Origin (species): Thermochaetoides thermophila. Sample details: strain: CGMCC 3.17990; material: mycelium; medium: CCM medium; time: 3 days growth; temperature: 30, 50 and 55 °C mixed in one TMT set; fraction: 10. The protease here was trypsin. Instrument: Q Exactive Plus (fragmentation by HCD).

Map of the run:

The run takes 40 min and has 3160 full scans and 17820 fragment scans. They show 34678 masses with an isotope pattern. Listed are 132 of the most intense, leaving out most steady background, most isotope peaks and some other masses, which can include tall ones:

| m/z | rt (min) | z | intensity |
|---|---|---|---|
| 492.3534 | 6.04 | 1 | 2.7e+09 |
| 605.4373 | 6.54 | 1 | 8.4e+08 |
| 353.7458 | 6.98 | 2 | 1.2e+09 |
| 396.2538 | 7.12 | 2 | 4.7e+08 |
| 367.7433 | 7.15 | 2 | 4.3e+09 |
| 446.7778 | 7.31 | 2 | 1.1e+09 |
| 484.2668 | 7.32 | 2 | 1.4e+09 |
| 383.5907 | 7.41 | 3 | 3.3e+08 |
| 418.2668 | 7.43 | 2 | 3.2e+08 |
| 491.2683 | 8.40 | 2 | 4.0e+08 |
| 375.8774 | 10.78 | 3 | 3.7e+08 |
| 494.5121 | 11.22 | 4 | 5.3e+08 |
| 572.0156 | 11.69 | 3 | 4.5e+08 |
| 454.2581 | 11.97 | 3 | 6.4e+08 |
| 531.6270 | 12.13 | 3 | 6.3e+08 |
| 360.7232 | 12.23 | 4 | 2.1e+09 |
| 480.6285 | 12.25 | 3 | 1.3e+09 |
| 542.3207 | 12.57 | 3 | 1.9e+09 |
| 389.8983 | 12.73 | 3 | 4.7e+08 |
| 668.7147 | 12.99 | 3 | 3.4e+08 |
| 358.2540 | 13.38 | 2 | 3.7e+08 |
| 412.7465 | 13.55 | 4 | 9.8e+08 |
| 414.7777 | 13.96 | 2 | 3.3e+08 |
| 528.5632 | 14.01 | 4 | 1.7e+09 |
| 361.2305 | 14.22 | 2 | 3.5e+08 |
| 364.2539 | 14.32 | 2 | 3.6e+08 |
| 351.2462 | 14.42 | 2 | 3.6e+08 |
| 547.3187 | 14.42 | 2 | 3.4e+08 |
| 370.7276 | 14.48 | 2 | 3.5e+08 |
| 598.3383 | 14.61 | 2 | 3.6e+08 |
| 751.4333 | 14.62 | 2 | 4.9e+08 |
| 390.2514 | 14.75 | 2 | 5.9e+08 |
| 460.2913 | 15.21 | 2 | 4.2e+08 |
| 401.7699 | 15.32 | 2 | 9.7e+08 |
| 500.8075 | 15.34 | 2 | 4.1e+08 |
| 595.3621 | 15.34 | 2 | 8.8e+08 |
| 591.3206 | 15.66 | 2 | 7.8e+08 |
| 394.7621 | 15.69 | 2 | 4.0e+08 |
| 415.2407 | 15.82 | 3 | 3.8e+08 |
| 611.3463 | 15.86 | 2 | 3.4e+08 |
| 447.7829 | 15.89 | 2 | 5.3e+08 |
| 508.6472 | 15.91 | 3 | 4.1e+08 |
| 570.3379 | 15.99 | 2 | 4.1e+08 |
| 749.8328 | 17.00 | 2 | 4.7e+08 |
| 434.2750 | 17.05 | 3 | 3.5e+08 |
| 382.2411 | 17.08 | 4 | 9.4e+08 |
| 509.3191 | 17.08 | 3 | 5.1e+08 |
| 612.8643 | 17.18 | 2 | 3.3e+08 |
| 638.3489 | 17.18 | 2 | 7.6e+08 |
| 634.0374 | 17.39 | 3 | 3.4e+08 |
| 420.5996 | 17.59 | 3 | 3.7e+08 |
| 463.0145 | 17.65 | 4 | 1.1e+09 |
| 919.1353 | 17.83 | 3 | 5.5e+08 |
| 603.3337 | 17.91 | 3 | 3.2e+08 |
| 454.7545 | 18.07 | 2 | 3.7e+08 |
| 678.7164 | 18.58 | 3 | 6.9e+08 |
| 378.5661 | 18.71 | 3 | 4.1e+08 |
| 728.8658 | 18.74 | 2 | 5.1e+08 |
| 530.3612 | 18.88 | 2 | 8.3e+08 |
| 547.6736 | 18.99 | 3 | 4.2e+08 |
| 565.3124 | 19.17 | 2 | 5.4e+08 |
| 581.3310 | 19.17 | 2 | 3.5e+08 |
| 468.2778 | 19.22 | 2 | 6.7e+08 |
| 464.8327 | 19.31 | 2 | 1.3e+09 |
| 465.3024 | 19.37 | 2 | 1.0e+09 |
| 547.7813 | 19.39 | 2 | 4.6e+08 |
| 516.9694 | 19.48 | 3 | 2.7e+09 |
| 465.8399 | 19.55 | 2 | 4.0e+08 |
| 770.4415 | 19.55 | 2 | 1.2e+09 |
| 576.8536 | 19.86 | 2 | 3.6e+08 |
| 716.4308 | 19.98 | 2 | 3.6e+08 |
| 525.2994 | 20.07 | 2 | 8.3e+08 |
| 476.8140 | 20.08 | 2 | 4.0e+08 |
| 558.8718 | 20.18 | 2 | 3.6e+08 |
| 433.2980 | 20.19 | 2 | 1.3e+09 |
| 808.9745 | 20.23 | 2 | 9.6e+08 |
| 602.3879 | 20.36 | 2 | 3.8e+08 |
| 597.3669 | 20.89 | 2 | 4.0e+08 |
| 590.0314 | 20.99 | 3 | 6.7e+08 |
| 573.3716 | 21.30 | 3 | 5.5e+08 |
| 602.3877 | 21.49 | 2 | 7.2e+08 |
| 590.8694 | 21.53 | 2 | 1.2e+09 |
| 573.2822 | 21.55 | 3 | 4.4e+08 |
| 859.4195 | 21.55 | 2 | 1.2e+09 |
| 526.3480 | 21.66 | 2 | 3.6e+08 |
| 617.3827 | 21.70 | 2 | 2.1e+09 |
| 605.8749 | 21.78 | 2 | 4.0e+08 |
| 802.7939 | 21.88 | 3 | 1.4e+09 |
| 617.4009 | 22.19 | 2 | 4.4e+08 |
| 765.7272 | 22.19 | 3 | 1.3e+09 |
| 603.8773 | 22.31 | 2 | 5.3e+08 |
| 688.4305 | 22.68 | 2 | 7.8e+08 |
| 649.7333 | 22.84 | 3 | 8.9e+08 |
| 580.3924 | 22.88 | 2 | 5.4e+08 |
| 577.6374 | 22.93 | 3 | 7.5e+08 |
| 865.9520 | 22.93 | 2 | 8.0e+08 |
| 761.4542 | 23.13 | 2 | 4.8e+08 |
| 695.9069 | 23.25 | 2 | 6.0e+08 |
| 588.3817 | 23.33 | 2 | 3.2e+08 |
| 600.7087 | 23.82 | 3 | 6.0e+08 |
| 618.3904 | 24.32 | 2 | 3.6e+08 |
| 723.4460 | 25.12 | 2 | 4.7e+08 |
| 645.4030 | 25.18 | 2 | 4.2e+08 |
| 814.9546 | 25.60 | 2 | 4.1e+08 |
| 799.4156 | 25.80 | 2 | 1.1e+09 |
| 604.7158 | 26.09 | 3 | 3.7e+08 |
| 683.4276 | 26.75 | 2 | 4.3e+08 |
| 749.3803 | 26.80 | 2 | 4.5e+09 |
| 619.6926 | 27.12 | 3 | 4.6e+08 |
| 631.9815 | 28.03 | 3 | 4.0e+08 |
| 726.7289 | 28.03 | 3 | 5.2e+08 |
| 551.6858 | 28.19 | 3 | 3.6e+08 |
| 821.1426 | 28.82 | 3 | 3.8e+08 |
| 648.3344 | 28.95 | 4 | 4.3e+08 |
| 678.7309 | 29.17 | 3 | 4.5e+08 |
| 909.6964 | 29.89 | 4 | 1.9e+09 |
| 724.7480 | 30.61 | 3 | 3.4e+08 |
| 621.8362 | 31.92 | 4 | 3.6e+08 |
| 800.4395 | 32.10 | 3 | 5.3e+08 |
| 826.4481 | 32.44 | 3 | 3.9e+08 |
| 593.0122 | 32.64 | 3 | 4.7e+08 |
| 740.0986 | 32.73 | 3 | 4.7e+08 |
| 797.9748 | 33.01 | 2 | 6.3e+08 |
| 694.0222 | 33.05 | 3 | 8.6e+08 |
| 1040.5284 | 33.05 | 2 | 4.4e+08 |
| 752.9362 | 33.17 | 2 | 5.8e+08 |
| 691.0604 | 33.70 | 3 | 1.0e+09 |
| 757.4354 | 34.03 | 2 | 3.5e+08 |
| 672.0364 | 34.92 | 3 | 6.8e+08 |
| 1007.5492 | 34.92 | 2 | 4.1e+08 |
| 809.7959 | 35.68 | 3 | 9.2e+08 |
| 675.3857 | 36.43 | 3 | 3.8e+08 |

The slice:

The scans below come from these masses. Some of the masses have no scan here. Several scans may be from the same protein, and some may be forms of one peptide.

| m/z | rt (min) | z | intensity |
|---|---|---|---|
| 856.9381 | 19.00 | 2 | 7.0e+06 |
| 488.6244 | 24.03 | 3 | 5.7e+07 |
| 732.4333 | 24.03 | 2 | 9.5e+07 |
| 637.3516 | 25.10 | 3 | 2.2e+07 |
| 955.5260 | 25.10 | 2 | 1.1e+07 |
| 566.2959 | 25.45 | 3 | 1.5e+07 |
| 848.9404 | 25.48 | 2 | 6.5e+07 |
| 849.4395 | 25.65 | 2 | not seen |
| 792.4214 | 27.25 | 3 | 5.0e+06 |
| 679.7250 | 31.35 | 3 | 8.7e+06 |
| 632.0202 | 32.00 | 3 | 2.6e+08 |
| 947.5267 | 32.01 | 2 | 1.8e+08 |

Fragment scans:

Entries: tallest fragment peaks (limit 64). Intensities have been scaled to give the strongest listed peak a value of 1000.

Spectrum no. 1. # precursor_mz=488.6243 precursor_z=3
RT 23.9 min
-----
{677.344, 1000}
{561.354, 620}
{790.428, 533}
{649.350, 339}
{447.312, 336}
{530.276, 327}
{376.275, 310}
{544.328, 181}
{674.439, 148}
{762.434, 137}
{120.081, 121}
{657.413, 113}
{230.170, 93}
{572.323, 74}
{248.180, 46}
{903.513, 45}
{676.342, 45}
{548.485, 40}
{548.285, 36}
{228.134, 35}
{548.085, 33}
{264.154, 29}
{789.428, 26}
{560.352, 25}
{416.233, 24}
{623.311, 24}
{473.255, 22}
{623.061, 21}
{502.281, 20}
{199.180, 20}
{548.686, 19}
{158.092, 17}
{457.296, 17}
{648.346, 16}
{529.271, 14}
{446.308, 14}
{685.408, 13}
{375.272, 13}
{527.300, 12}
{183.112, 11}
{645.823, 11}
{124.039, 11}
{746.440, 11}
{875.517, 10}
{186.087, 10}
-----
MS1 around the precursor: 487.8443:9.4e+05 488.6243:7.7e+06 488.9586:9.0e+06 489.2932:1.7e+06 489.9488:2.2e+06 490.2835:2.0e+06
Top hit: (tmt)-GEGGFLLNAK(tmt) [high, 99%]
Assignments:
-----
{677.344, 1000} <b5>
{561.354, 620} <y3>
{790.428, 533} <b6>
{649.350, 339} <a5>
{447.312, 336} <y2>
{530.276, 327} <b4>
{376.275, 310} <y1>
{544.328, 181} <y3-NH3>
{674.439, 148} <y4>
{762.434, 137} <a6>
{120.081, 121} <Imm-F>
{657.413, 113} <y4-NH3>
{230.170, 93} <cleaved tag>
{572.323, 74} <n/a>
{248.180, 46} <n/a>
{903.513, 45} <b7>
{676.342, 45} <n/a>
{548.485, 40} <n/a>
{548.285, 36} <n/a>
{228.134, 35} <int(LN)>
{548.085, 33} <n/a>
{264.154, 29} <n/a>
{789.428, 26} <n/a>
{560.352, 25} <n/a>
{416.233, 24} <b2>
{623.311, 24} <n/a>
{473.255, 22} <b3>
{623.061, 21} <n/a>
{502.281, 20} <a4>
{199.180, 20} <n/a>
{548.686, 19} <n/a>
{158.092, 17} <int(NA-CO)>
{457.296, 17} <n/a>
{648.346, 16} <n/a>
{529.271, 14} <n/a>
{446.308, 14} <n/a>
{685.408, 13} <n/a>
{375.272, 13} <n/a>
{527.300, 12} <n/a>
{183.112, 11} <n/a>
{645.823, 11} <n/a>
{124.039, 11} <n/a>
{746.440, 11} <n/a>
{875.517, 10} <a7>
{186.087, 10} <int(NA)>
-----

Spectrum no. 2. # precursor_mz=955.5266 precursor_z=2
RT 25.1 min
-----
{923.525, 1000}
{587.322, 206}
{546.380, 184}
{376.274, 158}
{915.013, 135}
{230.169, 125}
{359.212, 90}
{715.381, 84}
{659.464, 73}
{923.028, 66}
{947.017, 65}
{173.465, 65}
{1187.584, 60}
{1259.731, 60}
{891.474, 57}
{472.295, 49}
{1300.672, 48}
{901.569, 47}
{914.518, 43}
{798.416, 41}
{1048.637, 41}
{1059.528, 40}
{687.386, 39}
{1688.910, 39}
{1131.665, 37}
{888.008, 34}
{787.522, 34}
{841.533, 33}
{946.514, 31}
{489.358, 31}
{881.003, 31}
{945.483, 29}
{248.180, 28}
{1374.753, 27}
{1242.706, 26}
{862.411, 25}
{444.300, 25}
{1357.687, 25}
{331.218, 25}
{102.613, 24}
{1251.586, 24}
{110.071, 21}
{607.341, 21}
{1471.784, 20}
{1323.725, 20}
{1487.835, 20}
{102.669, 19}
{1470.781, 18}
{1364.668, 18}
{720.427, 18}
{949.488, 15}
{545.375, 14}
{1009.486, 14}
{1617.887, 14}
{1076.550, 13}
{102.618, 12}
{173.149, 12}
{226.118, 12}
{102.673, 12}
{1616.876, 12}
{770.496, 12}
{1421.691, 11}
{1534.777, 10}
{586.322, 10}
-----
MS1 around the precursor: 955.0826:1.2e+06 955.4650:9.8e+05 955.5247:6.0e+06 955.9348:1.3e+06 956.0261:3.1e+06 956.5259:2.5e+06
Top hit: (tmt)-EIDQM(ox)FNQIGIK(tmt) [high, 99%]
Assignments:
-----
{923.525, 1000} <parent-CH4SO++>
{587.322, 206} <b3>
{546.380, 184} <y3>
{376.274, 158} <y1>
{915.013, 135} <n/a>
{230.169, 125} <cleaved tag>
{359.212, 90} <b1>
{715.381, 84} <b4>
{659.464, 73} <y4>
{923.028, 66} <n/a>
{947.017, 65} <parent-NH3++>
{173.465, 65} <n/a>
{1187.584, 60} <b8-CH4SO>
{1259.731, 60} <y9-CH4SO>
{891.474, 57} <n/a>
{472.295, 49} <b2>
{1300.672, 48} <b9-CH4SO>
{901.569, 47} <y6>
{914.518, 43} <n/a>
{798.416, 41} <b5-CH4SO>
{1048.637, 41} <y7>
{1059.528, 40} <b7-CH4SO>
{687.386, 39} <a4>
{1688.910, 39} <n/a>
{1131.665, 37} <y8-CH4SO>
{888.008, 34} <n/a>
{787.522, 34} <y5>
{841.533, 33} <n/a>
{946.514, 31} <parent-H2O++>
{489.358, 31} <y2>
{881.003, 31} <n/a>
{945.483, 29} <b6-CH4SO>
{248.180, 28} <n/a>
{1374.753, 27} <y10-CH4SO>
{1242.706, 26} <n/a>
{862.411, 25} <b5>
{444.300, 25} <a2>
{1357.687, 25} <b10-CH4SO>
{331.218, 25} <a1>
{102.613, 24} <n/a>
{1251.586, 24} <b8>
{110.071, 21} <n/a>
{607.341, 21} <n/a>
{1471.784, 20} <b11-CH4SO 13C>
{1323.725, 20} <y9>
{1487.835, 20} <y11-CH4SO>
{102.669, 19} <n/a>
{1470.781, 18} <b11-CH4SO>
{1364.668, 18} <b9>
{720.427, 18} <n/a>
{949.488, 15} <n/a>
{545.375, 14} <n/a>
{1009.486, 14} <b6>
{1617.887, 14} <n/a>
{1076.550, 13} <n/a>
{102.618, 12} <n/a>
{173.149, 12} <n/a>
{226.118, 12} <n/a>
{102.673, 12} <n/a>
{1616.876, 12} <n/a>
{770.496, 12} <y5-NH3>
{1421.691, 11} <b10>
{1534.777, 10} <b11>
{586.322, 10} <n/a>
-----

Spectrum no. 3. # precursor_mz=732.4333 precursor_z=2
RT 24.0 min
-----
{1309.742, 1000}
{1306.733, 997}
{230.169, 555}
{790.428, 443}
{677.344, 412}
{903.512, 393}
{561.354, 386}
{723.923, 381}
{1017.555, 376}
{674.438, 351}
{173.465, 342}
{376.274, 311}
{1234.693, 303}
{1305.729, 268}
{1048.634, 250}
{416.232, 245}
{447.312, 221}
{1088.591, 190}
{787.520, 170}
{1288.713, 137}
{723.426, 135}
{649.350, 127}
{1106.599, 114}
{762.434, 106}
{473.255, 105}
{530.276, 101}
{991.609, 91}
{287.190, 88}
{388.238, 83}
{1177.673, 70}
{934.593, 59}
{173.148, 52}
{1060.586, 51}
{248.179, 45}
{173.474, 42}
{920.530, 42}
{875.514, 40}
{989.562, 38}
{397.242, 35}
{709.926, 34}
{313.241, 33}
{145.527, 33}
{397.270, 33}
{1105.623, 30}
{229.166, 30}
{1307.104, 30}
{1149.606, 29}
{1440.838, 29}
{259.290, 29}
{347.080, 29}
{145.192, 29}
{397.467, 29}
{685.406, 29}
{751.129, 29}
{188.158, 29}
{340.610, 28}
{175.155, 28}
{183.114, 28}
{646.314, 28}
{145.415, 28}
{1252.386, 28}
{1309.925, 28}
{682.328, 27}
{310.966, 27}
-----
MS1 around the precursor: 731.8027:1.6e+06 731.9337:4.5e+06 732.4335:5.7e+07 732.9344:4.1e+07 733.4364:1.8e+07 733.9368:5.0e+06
The same neutral mass as scan 1, at another charge and at about the same time. Shared peaks include scan 1's b4, b5, b6, b7, y1, y2, y3 and y4.
Top hit: (tmt)-GEGGFLLNAK(tmt) [high, 99%]
Assignments:
-----
{1309.742, 1000} <n/a>
{1306.733, 997} <n/a>
{230.169, 555} <cleaved tag>
{790.428, 443} <b6>
{677.344, 412} <b5>
{903.512, 393} <b7>
{561.354, 386} <y3>
{723.923, 381} <parent-NH3++>
{1017.555, 376} <b8>
{674.438, 351} <y4>
{173.465, 342} <n/a>
{376.274, 311} <y1>
{1234.693, 303} <n/a>
{1305.729, 268} <n/a>
{1048.634, 250} <y8>
{416.232, 245} <b2>
{447.312, 221} <y2>
{1088.591, 190} <b9>
{787.520, 170} <y5>
{1288.713, 137} <n/a>
{723.426, 135} <parent-H2O++>
{649.350, 127} <a5>
{1106.599, 114} <n/a>
{762.434, 106} <a6>
{473.255, 105} <b3>
{530.276, 101} <b4>
{991.609, 91} <y7>
{287.190, 88} <b1>
{388.238, 83} <a2>
{1177.673, 70} <y9>
{934.593, 59} <y6>
{173.148, 52} <n/a>
{1060.586, 51} <n/a>
{248.179, 45} <n/a>
{173.474, 42} <n/a>
{920.530, 42} <n/a>
{875.514, 40} <a7>
{989.562, 38} <a8>
{397.242, 35} <n/a>
{709.926, 34} <n/a>
{313.241, 33} <n/a>
{145.527, 33} <n/a>
{397.270, 33} <n/a>
{1105.623, 30} <n/a>
{229.166, 30} <n/a>
{1307.104, 30} <n/a>
{1149.606, 29} <n/a>
{1440.838, 29} <n/a>
{259.290, 29} <n/a>
{347.080, 29} <n/a>
{145.192, 29} <n/a>
{397.467, 29} <n/a>
{685.406, 29} <n/a>
{751.129, 29} <n/a>
{188.158, 29} <n/a>
{340.610, 28} <n/a>
{175.155, 28} <n/a>
{183.114, 28} <n/a>
{646.314, 28} <n/a>
{145.415, 28} <n/a>
{1252.386, 28} <n/a>
{1309.925, 28} <n/a>
{682.328, 27} <n/a>
{310.966, 27} <n/a>
-----

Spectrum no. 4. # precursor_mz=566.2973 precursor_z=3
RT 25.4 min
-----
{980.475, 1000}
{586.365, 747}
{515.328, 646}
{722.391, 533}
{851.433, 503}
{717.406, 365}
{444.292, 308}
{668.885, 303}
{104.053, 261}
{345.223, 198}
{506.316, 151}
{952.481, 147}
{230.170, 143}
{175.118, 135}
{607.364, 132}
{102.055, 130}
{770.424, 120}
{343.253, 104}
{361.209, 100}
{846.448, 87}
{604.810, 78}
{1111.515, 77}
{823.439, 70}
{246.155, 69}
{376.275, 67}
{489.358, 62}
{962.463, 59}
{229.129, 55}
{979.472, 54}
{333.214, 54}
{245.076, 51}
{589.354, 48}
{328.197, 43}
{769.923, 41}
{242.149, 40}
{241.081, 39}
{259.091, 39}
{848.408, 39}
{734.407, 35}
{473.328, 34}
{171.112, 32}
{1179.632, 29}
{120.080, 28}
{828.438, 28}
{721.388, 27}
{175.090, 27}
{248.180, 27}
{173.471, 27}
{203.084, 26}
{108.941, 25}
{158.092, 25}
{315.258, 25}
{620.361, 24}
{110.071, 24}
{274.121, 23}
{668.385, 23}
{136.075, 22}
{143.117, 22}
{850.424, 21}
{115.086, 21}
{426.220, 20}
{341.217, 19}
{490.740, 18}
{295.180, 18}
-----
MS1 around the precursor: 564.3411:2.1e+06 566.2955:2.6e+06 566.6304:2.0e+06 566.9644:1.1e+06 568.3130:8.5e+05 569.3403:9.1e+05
Top hit: (tmt)-IYTDEEMAAVVAR [high, 99%]
Assignments:
-----
{980.475, 1000} <b6>
{586.365, 747} <y6>
{515.328, 646} <y5>
{722.391, 533} <b4>
{851.433, 503} <b5>
{717.406, 365} <y7>
{444.292, 308} <y4>
{668.885, 303} <n/a>
{104.053, 261} <Imm-M>
{345.223, 198} <y3>
{506.316, 151} <b2>
{952.481, 147} <a6>
{230.170, 143} <cleaved tag>
{175.118, 135} <y1>
{607.364, 132} <b3>
{102.055, 130} <Imm-E>
{770.424, 120} <n/a>
{343.253, 104} <b1>
{361.209, 100} <n/a>
{846.448, 87} <y8>
{604.810, 78} <n/a>
{1111.515, 77} <b7>
{823.439, 70} <a5>
{246.155, 69} <y2>
{376.275, 67} <n/a>
{489.358, 62} <n/a>
{962.463, 59} <b6-H2O>
{229.129, 55} <y2-NH3>
{979.472, 54} <n/a>
{333.214, 54} <n/a>
{245.076, 51} <int(DE)>
{589.354, 48} <b3-H2O>
{328.197, 43} <y3-NH3>
{769.923, 41} <n/a>
{242.149, 40} <int(AAV)>
{241.081, 39} <int(EE-H2O)>
{259.091, 39} <int(EE)>
{848.408, 39} <n/a>
{734.407, 35} <n/a>
{473.328, 34} <n/a>
{171.112, 32} <int(AV)>
{1179.632, 29} <n/a>
{120.080, 28} <n/a>
{828.438, 28} <y8-H2O>
{721.388, 27} <n/a>
{175.090, 27} <int(MA-CO)>
{248.180, 27} <n/a>
{173.471, 27} <n/a>
{203.084, 26} <int(MA)>
{108.941, 25} <n/a>
{158.092, 25} <y1-NH3>
{315.258, 25} <a1>
{620.361, 24} <n/a>
{110.071, 24} <n/a>
{274.121, 23} <int(MAA)>
{668.385, 23} <n/a>
{136.075, 22} <Imm-Y>
{143.117, 22} <int(AV-CO)>
{850.424, 21} <n/a>
{115.086, 21} <n/a>
{426.220, 20} <n/a>
{341.217, 19} <int(AAVV)>
{490.740, 18} <n/a>
{295.180, 18} <n/a>
-----

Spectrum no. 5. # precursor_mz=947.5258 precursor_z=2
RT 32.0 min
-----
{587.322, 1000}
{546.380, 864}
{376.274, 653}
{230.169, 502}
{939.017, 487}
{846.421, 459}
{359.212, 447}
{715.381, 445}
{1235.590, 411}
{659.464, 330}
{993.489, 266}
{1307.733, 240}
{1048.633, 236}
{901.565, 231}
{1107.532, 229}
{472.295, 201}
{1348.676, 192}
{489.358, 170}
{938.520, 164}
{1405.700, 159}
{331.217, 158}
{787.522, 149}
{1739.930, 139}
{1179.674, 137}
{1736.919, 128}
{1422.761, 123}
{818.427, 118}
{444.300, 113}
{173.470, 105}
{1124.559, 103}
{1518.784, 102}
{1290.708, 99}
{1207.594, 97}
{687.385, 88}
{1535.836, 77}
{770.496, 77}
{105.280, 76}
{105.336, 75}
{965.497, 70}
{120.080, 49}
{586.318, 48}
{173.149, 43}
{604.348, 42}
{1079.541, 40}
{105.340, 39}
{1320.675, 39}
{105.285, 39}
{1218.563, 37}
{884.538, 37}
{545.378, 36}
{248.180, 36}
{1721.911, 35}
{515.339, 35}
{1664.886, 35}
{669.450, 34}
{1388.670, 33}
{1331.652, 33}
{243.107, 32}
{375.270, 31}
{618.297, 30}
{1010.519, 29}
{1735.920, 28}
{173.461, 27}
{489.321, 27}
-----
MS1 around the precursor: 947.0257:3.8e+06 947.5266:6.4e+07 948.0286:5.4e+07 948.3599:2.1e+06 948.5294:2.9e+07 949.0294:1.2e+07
Against scan 2, the neutral mass is about 16.00 Da lighter. Shared peaks include scan 2's b4, y1, y2, y3, y4, y5, y6 and y7. Moved by the same mass: that scan's b5 to 846.421, b6 to 993.489, b8 to 1235.590, b9 to 1348.676, b10 to 1405.700.
Top hit: (tmt)-EIDQMFNQIGIK(tmt) [high, 99%]
Assignments:
-----
{587.322, 1000} <b3>
{546.380, 864} <y3>
{376.274, 653} <y1>
{230.169, 502} <cleaved tag>
{939.017, 487} <parent-NH3++>
{846.421, 459} <b5>
{359.212, 447} <b1>
{715.381, 445} <b4>
{1235.590, 411} <b8>
{659.464, 330} <y4>
{993.489, 266} <b6>
{1307.733, 240} <y9>
{1048.633, 236} <y7>
{901.565, 231} <y6>
{1107.532, 229} <b7>
{472.295, 201} <b2>
{1348.676, 192} <b9>
{489.358, 170} <y2>
{938.520, 164} <parent-H2O++>
{1405.700, 159} <b10>
{331.217, 158} <a1>
{787.522, 149} <y5>
{1739.930, 139} <n/a>
{1179.674, 137} <y8>
{1736.919, 128} <n/a>
{1422.761, 123} <y10>
{818.427, 118} <a5>
{444.300, 113} <a2>
{173.470, 105} <n/a>
{1124.559, 103} <n/a>
{1518.784, 102} <b11>
{1290.708, 99} <y9-NH3>
{1207.594, 97} <a8>
{687.385, 88} <a4>
{1535.836, 77} <y11>
{770.496, 77} <y5-NH3>
{105.280, 76} <n/a>
{105.336, 75} <n/a>
{965.497, 70} <a6>
{120.080, 49} <Imm-F>
{586.318, 48} <n/a>
{173.149, 43} <n/a>
{604.348, 42} <n/a>
{1079.541, 40} <a7>
{105.340, 39} <n/a>
{1320.675, 39} <a9>
{105.285, 39} <n/a>
{1218.563, 37} <b8-NH3>
{884.538, 37} <y6-NH3>
{545.378, 36} <n/a>
{248.180, 36} <n/a>
{1721.911, 35} <n/a>
{515.339, 35} <n/a>
{1664.886, 35} <n/a>
{669.450, 34} <n/a>
{1388.670, 33} <b10-NH3>
{1331.652, 33} <b9-NH3>
{243.107, 32} <int(NQ)>
{375.270, 31} <n/a>
{618.297, 30} <n/a>
{1010.519, 29} <n/a>
{1735.920, 28} <n/a>
{173.461, 27} <n/a>
{489.321, 27} <n/a>
-----

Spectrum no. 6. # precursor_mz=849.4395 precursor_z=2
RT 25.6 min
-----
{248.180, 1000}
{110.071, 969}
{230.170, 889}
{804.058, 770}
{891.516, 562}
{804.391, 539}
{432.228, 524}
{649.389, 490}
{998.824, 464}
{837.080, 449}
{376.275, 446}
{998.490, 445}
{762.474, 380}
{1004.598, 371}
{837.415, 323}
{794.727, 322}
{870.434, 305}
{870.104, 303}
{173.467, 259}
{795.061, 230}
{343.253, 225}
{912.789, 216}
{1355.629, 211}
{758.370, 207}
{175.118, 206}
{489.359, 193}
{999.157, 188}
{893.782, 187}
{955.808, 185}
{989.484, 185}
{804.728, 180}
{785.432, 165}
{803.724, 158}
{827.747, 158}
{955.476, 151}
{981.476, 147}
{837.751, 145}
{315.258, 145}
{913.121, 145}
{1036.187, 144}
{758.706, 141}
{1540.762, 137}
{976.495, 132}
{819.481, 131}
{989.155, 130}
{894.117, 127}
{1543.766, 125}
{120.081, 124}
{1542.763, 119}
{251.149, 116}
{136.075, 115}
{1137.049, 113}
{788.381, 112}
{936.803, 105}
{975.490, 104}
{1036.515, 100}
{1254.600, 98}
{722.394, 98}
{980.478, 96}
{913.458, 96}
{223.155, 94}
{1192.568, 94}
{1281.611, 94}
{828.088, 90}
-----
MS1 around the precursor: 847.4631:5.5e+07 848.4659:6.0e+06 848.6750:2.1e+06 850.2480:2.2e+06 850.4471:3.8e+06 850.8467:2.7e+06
Top hit: (tmt)-IYTDEEMAAVVAR as its M+1 isotope [low, 40%]; alternatively another sequence or form [low, 60%]
Assignments:
-----
{248.180, 1000} <n/a>
{110.071, 969} <n/a>
{230.170, 889} <cleaved tag>
{804.058, 770} <n/a>
{891.516, 562} <n/a>
{804.391, 539} <n/a>
{432.228, 524} <n/a>
{649.389, 490} <n/a>
{998.824, 464} <n/a>
{837.080, 449} <n/a>
{376.275, 446} <n/a>
{998.490, 445} <n/a>
{762.474, 380} <n/a>
{1004.598, 371} <n/a>
{837.415, 323} <n/a>
{794.727, 322} <n/a>
{870.434, 305} <n/a>
{870.104, 303} <n/a>
{173.467, 259} <n/a>
{795.061, 230} <n/a>
{343.253, 225} <b1>
{912.789, 216} <n/a>
{1355.629, 211} <n/a>
{758.370, 207} <n/a>
{175.118, 206} <y1>
{489.359, 193} <n/a>
{999.157, 188} <n/a>
{893.782, 187} <n/a>
{955.808, 185} <n/a>
{989.484, 185} <n/a>
{804.728, 180} <n/a>
{785.432, 165} <n/a>
{803.724, 158} <n/a>
{827.747, 158} <n/a>
{955.476, 151} <n/a>
{981.476, 147} <b6 13C>
{837.751, 145} <n/a>
{315.258, 145} <a1>
{913.121, 145} <n/a>
{1036.187, 144} <n/a>
{758.706, 141} <n/a>
{1540.762, 137} <n/a>
{976.495, 132} <y9 13C>
{819.481, 131} <n/a>
{989.155, 130} <n/a>
{894.117, 127} <n/a>
{1543.766, 125} <n/a>
{120.081, 124} <n/a>
{1542.763, 119} <n/a>
{251.149, 116} <n/a>
{136.075, 115} <Imm-Y>
{1137.049, 113} <n/a>
{788.381, 112} <n/a>
{936.803, 105} <n/a>
{975.490, 104} <y9>
{1036.515, 100} <n/a>
{1254.600, 98} <n/a>
{722.394, 98} <b4>
{980.478, 96} <b6>
{913.458, 96} <n/a>
{223.155, 94} <n/a>
{1192.568, 94} <n/a>
{1281.611, 94} <n/a>
{828.088, 90} <n/a>
-----

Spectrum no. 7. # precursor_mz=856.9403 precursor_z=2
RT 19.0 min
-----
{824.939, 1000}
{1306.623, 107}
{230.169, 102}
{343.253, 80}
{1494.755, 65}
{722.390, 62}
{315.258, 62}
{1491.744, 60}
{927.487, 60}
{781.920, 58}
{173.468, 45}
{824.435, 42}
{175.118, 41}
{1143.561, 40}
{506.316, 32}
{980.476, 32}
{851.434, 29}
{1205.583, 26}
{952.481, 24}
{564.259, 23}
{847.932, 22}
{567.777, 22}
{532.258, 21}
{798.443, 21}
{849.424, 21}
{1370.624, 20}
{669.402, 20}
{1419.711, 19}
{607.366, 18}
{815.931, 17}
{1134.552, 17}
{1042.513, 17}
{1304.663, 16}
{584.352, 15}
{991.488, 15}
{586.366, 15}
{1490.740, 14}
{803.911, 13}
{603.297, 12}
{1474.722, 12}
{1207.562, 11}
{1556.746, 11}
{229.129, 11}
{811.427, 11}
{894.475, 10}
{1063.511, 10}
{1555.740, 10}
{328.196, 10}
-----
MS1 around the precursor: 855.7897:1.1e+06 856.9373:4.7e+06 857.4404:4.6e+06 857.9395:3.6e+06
Compared with scan 4, the neutral mass is about 16.00 Da heavier. Shared peaks include that scan's b1, b2, b3, b4, b5, b6, y1 and y6.
Top hit: (tmt)-IYTDEEM(ox)AAVVAR [high, 99%]
Assignments:
-----
{824.939, 1000} <parent-CH4SO++>
{1306.623, 107} <y12-CH4SO>
{230.169, 102} <cleaved tag>
{343.253, 80} <b1>
{1494.755, 65} <n/a>
{722.390, 62} <b4>
{315.258, 62} <a1>
{1491.744, 60} <n/a>
{927.487, 60} <y9-CH4SO>
{781.920, 58} <n/a>
{173.468, 45} <n/a>
{824.435, 42} <n/a>
{175.118, 41} <y1>
{1143.561, 40} <y11-CH4SO>
{506.316, 32} <b2>
{980.476, 32} <b6>
{851.434, 29} <b5>
{1205.583, 26} <b9-CH4SO>
{952.481, 24} <a6>
{564.259, 23} <n/a>
{847.932, 22} <parent-H2O++>
{567.777, 22} <n/a>
{532.258, 21} <n/a>
{798.443, 21} <y8-CH4SO>
{849.424, 21} <n/a>
{1370.624, 20} <y12>
{669.402, 20} <y7-CH4SO>
{1419.711, 19} <n/a>
{607.366, 18} <b3>
{815.931, 17} <n/a>
{1134.552, 17} <b8-CH4SO>
{1042.513, 17} <y10-CH4SO>
{1304.663, 16} <b10-CH4SO>
{584.352, 15} <n/a>
{991.488, 15} <y9>
{586.366, 15} <y6>
{1490.740, 14} <n/a>
{803.911, 13} <n/a>
{603.297, 12} <n/a>
{1474.722, 12} <n/a>
{1207.562, 11} <y11>
{1556.746, 11} <n/a>
{229.129, 11} <y2-NH3>
{811.427, 11} <n/a>
{894.475, 10} <n/a>
{1063.511, 10} <b7-CH4SO>
{1555.740, 10} <n/a>
{328.196, 10} <y3-NH3>
-----

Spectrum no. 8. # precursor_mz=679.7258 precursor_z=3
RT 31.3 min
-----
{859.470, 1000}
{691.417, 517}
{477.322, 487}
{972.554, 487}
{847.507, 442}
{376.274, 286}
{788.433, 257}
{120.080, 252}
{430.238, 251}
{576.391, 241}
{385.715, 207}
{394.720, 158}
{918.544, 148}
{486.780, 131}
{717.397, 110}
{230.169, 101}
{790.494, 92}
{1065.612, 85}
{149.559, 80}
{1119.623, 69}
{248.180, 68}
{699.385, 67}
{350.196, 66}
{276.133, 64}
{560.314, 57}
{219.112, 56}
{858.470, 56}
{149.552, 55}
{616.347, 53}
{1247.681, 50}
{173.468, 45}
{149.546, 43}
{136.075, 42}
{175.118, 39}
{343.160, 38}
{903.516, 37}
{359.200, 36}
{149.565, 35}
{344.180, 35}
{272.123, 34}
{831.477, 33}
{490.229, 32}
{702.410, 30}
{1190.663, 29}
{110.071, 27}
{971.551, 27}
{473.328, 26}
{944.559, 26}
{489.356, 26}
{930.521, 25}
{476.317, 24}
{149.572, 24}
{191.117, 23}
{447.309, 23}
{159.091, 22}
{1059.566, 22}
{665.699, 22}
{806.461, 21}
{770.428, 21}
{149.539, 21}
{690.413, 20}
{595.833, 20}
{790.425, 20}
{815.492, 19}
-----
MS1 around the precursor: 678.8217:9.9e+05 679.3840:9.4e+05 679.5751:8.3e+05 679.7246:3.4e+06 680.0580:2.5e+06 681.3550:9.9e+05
Top hit: (tmt)-GISETAAIFAGVDVTK(tmt) [high, 99%]
Assignments:
-----
{859.470, 1000} <b7>
{691.417, 517} <y4>
{477.322, 487} <y2>
{972.554, 487} <b8>
{847.507, 442} <y6>
{376.274, 286} <y1>
{788.433, 257} <b6>
{120.080, 252} <Imm-F>
{430.238, 251} <n/a>
{576.391, 241} <y3>
{385.715, 207} <n/a>
{394.720, 158} <n/a>
{918.544, 148} <y7>
{486.780, 131} <n/a>
{717.397, 110} <b5>
{230.169, 101} <cleaved tag>
{790.494, 92} <n/a>
{1065.612, 85} <y8>
{149.559, 80} <n/a>
{1119.623, 69} <b9>
{248.180, 68} <n/a>
{699.385, 67} <b5-H2O>
{350.196, 66} <n/a>
{276.133, 64} <int(FAG)>
{560.314, 57} <n/a>
{219.112, 56} <int(FA)>
{858.470, 56} <n/a>
{149.552, 55} <n/a>
{616.347, 53} <b4>
{1247.681, 50} <b11>
{173.468, 45} <n/a>
{149.546, 43} <n/a>
{136.075, 42} <n/a>
{175.118, 39} <n/a>
{343.160, 38} <int(AGVD)>
{903.516, 37} <n/a>
{359.200, 36} <n/a>
{149.565, 35} <n/a>
{344.180, 35} <n/a>
{272.123, 34} <int(GVD)>
{831.477, 33} <a7>
{490.229, 32} <n/a>
{702.410, 30} <y12-H2O++>
{1190.663, 29} <b10>
{110.071, 27} <n/a>
{971.551, 27} <n/a>
{473.328, 26} <n/a>
{944.559, 26} <a8>
{489.356, 26} <n/a>
{930.521, 25} <n/a>
{476.317, 24} <n/a>
{149.572, 24} <n/a>
{191.117, 23} <int(FA-CO)>
{447.309, 23} <n/a>
{159.091, 22} <n/a>
{1059.566, 22} <n/a>
{665.699, 22} <n/a>
{806.461, 21} <n/a>
{770.428, 21} <b6-H2O>
{149.539, 21} <n/a>
{690.413, 20} <n/a>
{595.833, 20} <n/a>
{790.425, 20} <n/a>
{815.492, 19} <n/a>
-----

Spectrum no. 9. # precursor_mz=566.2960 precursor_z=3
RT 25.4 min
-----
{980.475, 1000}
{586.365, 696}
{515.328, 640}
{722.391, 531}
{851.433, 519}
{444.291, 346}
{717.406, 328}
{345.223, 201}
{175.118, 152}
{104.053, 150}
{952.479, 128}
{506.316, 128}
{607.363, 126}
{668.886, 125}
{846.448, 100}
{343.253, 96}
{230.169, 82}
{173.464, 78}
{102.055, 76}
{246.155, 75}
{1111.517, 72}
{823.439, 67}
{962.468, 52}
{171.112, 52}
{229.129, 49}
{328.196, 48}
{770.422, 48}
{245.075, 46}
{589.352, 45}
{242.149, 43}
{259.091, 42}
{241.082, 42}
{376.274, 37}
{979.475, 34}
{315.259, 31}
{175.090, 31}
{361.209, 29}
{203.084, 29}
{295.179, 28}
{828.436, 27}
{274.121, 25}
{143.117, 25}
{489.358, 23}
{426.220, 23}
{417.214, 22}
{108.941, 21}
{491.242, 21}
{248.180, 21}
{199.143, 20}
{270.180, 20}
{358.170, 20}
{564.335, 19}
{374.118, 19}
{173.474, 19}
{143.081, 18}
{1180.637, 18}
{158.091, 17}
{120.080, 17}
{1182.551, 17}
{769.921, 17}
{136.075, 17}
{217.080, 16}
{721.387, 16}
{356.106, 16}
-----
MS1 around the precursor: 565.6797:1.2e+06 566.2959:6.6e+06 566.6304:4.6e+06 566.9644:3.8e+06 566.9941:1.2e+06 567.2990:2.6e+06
Same precursor as scan 4 and at about the same time. Shared peaks include that scan's y1, y2, y3, y4, y5, y6, y7 and y8.
Top hit: (tmt)-IYTDEEMAAVVAR [high, 99%]
Assignments:
-----
{980.475, 1000} <b6>
{586.365, 696} <y6>
{515.328, 640} <y5>
{722.391, 531} <b4>
{851.433, 519} <b5>
{444.291, 346} <y4>
{717.406, 328} <y7>
{345.223, 201} <y3>
{175.118, 152} <y1>
{104.053, 150} <Imm-M>
{952.479, 128} <a6>
{506.316, 128} <b2>
{607.363, 126} <b3>
{668.886, 125} <n/a>
{846.448, 100} <y8>
{343.253, 96} <b1>
{230.169, 82} <cleaved tag>
{173.464, 78} <n/a>
{102.055, 76} <Imm-E>
{246.155, 75} <y2>
{1111.517, 72} <b7>
{823.439, 67} <a5>
{962.468, 52} <b6-H2O>
{171.112, 52} <int(AV)>
{229.129, 49} <y2-NH3>
{328.196, 48} <y3-NH3>
{770.422, 48} <n/a>
{245.075, 46} <int(DE)>
{589.352, 45} <b3-H2O>
{242.149, 43} <int(AAV)>
{259.091, 42} <int(EE)>
{241.082, 42} <int(EE-H2O)>
{376.274, 37} <n/a>
{979.475, 34} <n/a>
{315.259, 31} <a1>
{175.090, 31} <int(MA-CO)>
{361.209, 29} <n/a>
{203.084, 29} <int(MA)>
{295.179, 28} <n/a>
{828.436, 27} <y8-H2O>
{274.121, 25} <int(MAA)>
{143.117, 25} <int(AV-CO)>
{489.358, 23} <n/a>
{426.220, 23} <n/a>
{417.214, 22} <n/a>
{108.941, 21} <n/a>
{491.242, 21} <n/a>
{248.180, 21} <n/a>
{199.143, 20} <int(VV)>
{270.180, 20} <int(AVV)>
{358.170, 20} <n/a>
{564.335, 19} <n/a>
{374.118, 19} <int(DEE)>
{173.474, 19} <n/a>
{143.081, 18} <int(AA)>
{1180.637, 18} <n/a>
{158.091, 17} <y1-NH3>
{120.080, 17} <n/a>
{1182.551, 17} <b8>
{769.921, 17} <n/a>
{136.075, 17} <Imm-Y>
{217.080, 16} <int(TD)>
{721.387, 16} <n/a>
{356.106, 16} <int(DEE-H2O)>
-----

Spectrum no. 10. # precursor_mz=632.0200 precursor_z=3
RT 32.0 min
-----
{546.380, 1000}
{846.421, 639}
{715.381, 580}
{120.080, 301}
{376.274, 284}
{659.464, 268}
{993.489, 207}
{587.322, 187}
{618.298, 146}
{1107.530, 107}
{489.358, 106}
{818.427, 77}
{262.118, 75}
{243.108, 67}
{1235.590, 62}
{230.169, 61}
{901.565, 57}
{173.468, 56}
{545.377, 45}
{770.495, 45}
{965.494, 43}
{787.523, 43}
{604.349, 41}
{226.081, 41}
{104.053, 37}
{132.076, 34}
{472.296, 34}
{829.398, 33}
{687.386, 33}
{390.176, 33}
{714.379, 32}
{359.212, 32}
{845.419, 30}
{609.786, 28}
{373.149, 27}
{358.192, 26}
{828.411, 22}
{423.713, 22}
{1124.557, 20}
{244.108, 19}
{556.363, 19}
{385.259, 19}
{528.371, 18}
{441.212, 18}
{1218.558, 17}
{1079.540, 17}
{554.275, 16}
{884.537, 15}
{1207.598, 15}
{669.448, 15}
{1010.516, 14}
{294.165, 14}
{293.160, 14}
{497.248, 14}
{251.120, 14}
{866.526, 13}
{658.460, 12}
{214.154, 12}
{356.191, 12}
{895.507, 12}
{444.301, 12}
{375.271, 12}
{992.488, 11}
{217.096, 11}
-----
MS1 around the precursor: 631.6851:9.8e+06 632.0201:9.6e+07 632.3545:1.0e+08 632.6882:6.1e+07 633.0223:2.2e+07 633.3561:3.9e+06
Same neutral mass as scan 5, in a different charge state and at about the same time. Recurring here: scan 5's b7, b8, y1, y2, y3, y4, y5 and y6.
Top hit: (tmt)-EIDQMFNQIGIK(tmt) [high, 99%]
Assignments:
-----
{546.380, 1000} <y3>
{846.421, 639} <b5>
{715.381, 580} <b4>
{120.080, 301} <Imm-F>
{376.274, 284} <y1>
{659.464, 268} <y4>
{993.489, 207} <b6>
{587.322, 187} <b3>
{618.298, 146} <n/a>
{1107.530, 107} <b7>
{489.358, 106} <y2>
{818.427, 77} <a5>
{262.118, 75} <int(FN)>
{243.108, 67} <int(NQ)>
{1235.590, 62} <b8>
{230.169, 61} <cleaved tag>
{901.565, 57} <y6>
{173.468, 56} <n/a>
{545.377, 45} <n/a>
{770.495, 45} <y5-NH3>
{965.494, 43} <a6>
{787.523, 43} <y5>
{604.349, 41} <n/a>
{226.081, 41} <n/a>
{104.053, 37} <Imm-M>
{132.076, 34} <n/a>
{472.296, 34} <b2>
{829.398, 33} <b5-NH3>
{687.386, 33} <a4>
{390.176, 33} <int(FNQ)>
{714.379, 32} <n/a>
{359.212, 32} <b1>
{845.419, 30} <n/a>
{609.786, 28} <n/a>
{373.149, 27} <n/a>
{358.192, 26} <n/a>
{828.411, 22} <b5-H2O>
{423.713, 22} <n/a>
{1124.557, 20} <n/a>
{244.108, 19} <n/a>
{556.363, 19} <n/a>
{385.259, 19} <n/a>
{528.371, 18} <y3-H2O>
{441.212, 18} <n/a>
{1218.558, 17} <b8-NH3>
{1079.540, 17} <a7>
{554.275, 16} <n/a>
{884.537, 15} <y6-NH3>
{1207.598, 15} <a8>
{669.448, 15} <n/a>
{1010.516, 14} <n/a>
{294.165, 14} <n/a>
{293.160, 14} <n/a>
{497.248, 14} <n/a>
{251.120, 14} <n/a>
{866.526, 13} <n/a>
{658.460, 12} <n/a>
{214.154, 12} <n/a>
{356.191, 12} <int(NQI)>
{895.507, 12} <n/a>
{444.301, 12} <a2>
{375.271, 12} <n/a>
{992.488, 11} <n/a>
{217.096, 11} <n/a>
-----

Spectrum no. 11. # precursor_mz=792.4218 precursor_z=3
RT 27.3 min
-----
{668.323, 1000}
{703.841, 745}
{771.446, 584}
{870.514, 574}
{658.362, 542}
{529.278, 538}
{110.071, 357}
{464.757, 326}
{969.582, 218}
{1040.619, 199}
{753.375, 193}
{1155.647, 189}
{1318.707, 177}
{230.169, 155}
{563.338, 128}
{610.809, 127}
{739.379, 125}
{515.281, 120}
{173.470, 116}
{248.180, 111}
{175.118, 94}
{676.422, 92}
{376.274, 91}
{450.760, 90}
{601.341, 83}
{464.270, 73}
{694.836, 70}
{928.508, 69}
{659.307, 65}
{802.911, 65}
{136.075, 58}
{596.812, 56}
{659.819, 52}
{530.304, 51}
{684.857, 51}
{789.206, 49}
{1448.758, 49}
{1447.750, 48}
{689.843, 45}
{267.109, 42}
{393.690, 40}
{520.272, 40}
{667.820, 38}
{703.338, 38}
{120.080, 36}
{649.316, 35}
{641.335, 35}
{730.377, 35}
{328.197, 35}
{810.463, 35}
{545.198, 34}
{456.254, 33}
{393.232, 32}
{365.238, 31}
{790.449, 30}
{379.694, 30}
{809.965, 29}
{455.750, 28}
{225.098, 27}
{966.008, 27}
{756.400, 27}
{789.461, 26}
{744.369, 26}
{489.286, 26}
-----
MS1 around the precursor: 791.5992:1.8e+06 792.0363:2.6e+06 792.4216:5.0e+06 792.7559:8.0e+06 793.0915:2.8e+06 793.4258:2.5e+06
Top hit: (tmt)-YAVIDHEYDAVVIGAGGAGLR [high, 99%]
Assignments:
-----
{668.323, 1000} <b9++>
{703.841, 745} <b10++>
{771.446, 584} <y9>
{870.514, 574} <y10>
{658.362, 542} <y8>
{529.278, 538} <b7++>
{110.071, 357} <Imm-H>
{464.757, 326} <b6++>
{969.582, 218} <y11>
{1040.619, 199} <y12>
{753.375, 193} <b11++>
{1155.647, 189} <y13>
{1318.707, 177} <y14>
{230.169, 155} <cleaved tag>
{563.338, 128} <b3>
{610.809, 127} <b8++>
{739.379, 125} <n/a>
{515.281, 120} <n/a>
{173.470, 116} <n/a>
{248.180, 111} <n/a>
{175.118, 94} <y1>
{676.422, 92} <b4>
{376.274, 91} <n/a>
{450.760, 90} <n/a>
{601.341, 83} <y7>
{464.270, 73} <b2>
{694.836, 70} <b10-H2O++>
{928.508, 69} <b6>
{659.307, 65} <n/a>
{802.911, 65} <b12++>
{136.075, 58} <Imm-Y>
{596.812, 56} <n/a>
{659.819, 52} <n/a>
{530.304, 51} <y6>
{684.857, 51} <n/a>
{789.206, 49} <n/a>
{1448.758, 49} <y15 13C>
{1447.750, 48} <y15>
{689.843, 45} <n/a>
{267.109, 42} <int(HE)>
{393.690, 40} <n/a>
{520.272, 40} <b7-H2O++>
{667.820, 38} <n/a>
{703.338, 38} <n/a>
{120.080, 36} <n/a>
{649.316, 35} <n/a>
{641.335, 35} <y8-NH3>
{730.377, 35} <n/a>
{328.197, 35} <y3-NH3>
{810.463, 35} <n/a>
{545.198, 34} <int(DHEY)>
{456.254, 33} <y5-NH3>
{393.232, 32} <b1>
{365.238, 31} <a1>
{790.449, 30} <n/a>
{379.694, 30} <n/a>
{809.965, 29} <n/a>
{455.750, 28} <b6-H2O++>
{225.098, 27} <n/a>
{966.008, 27} <n/a>
{756.400, 27} <n/a>
{789.461, 26} <n/a>
{744.369, 26} <b11-H2O++>
{489.286, 26} <n/a>
-----

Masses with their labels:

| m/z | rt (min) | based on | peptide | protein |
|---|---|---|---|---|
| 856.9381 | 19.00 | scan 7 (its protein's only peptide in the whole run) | (tmt)-IYTDEEM(ox)AAVVAR | Proteasome alpha-type subunits domain-containing protein (G0S8E5) (rests on one peptide) |
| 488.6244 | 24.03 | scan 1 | (tmt)-GEGGFLLNAK(tmt) | Succinate dehydrogenase [ubiquinone] flavoprotein subunit, mitochondrial (G0SCP6) |
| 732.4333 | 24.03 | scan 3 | (tmt)-GEGGFLLNAK(tmt) | Succinate dehydrogenase [ubiquinone] flavoprotein subunit, mitochondrial (G0SCP6) |
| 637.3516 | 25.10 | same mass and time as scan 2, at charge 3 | (tmt)-EIDQM(ox)FNQIGIK(tmt) | Succinate dehydrogenase [ubiquinone] flavoprotein subunit, mitochondrial (G0SCP6) |
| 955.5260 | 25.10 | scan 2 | (tmt)-EIDQM(ox)FNQIGIK(tmt) | Succinate dehydrogenase [ubiquinone] flavoprotein subunit, mitochondrial (G0SCP6) |
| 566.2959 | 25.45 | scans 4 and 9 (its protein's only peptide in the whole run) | (tmt)-IYTDEEMAAVVAR | Proteasome alpha-type subunits domain-containing protein (G0S8E5) (rests on one peptide) |
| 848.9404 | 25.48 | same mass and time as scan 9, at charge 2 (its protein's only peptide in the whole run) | (tmt)-IYTDEEMAAVVAR | Proteasome alpha-type subunits domain-containing protein (G0S8E5) (rests on one peptide) |
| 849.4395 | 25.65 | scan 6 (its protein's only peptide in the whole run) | (tmt)-IYTDEEMAAVVAR as its M+1 isotope (only a guess) | Proteasome alpha-type subunits domain-containing protein (G0S8E5), if the peptide is right (rests on one peptide) |
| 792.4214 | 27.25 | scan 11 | (tmt)-YAVIDHEYDAVVIGAGGAGLR | Succinate dehydrogenase [ubiquinone] flavoprotein subunit, mitochondrial (G0SCP6) |
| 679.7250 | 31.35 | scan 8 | (tmt)-GISETAAIFAGVDVTK(tmt) | Succinate dehydrogenase [ubiquinone] flavoprotein subunit, mitochondrial (G0SCP6) |
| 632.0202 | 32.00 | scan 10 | (tmt)-EIDQMFNQIGIK(tmt) | Succinate dehydrogenase [ubiquinone] flavoprotein subunit, mitochondrial (G0SCP6) |
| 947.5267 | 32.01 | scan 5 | (tmt)-EIDQMFNQIGIK(tmt) | Succinate dehydrogenase [ubiquinone] flavoprotein subunit, mitochondrial (G0SCP6) |

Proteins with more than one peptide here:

- Scans 1, 2, 3, 5, 8, 10 and 11: 4 peptides of Succinate dehydrogenase [ubiquinone] flavoprotein subunit, mitochondrial (CTHT_0057970, G0SCP6, Chaetomium thermophilum). These scans cover residues 56-76, 314-323, 383-398 and 543-554 of its 649 residues.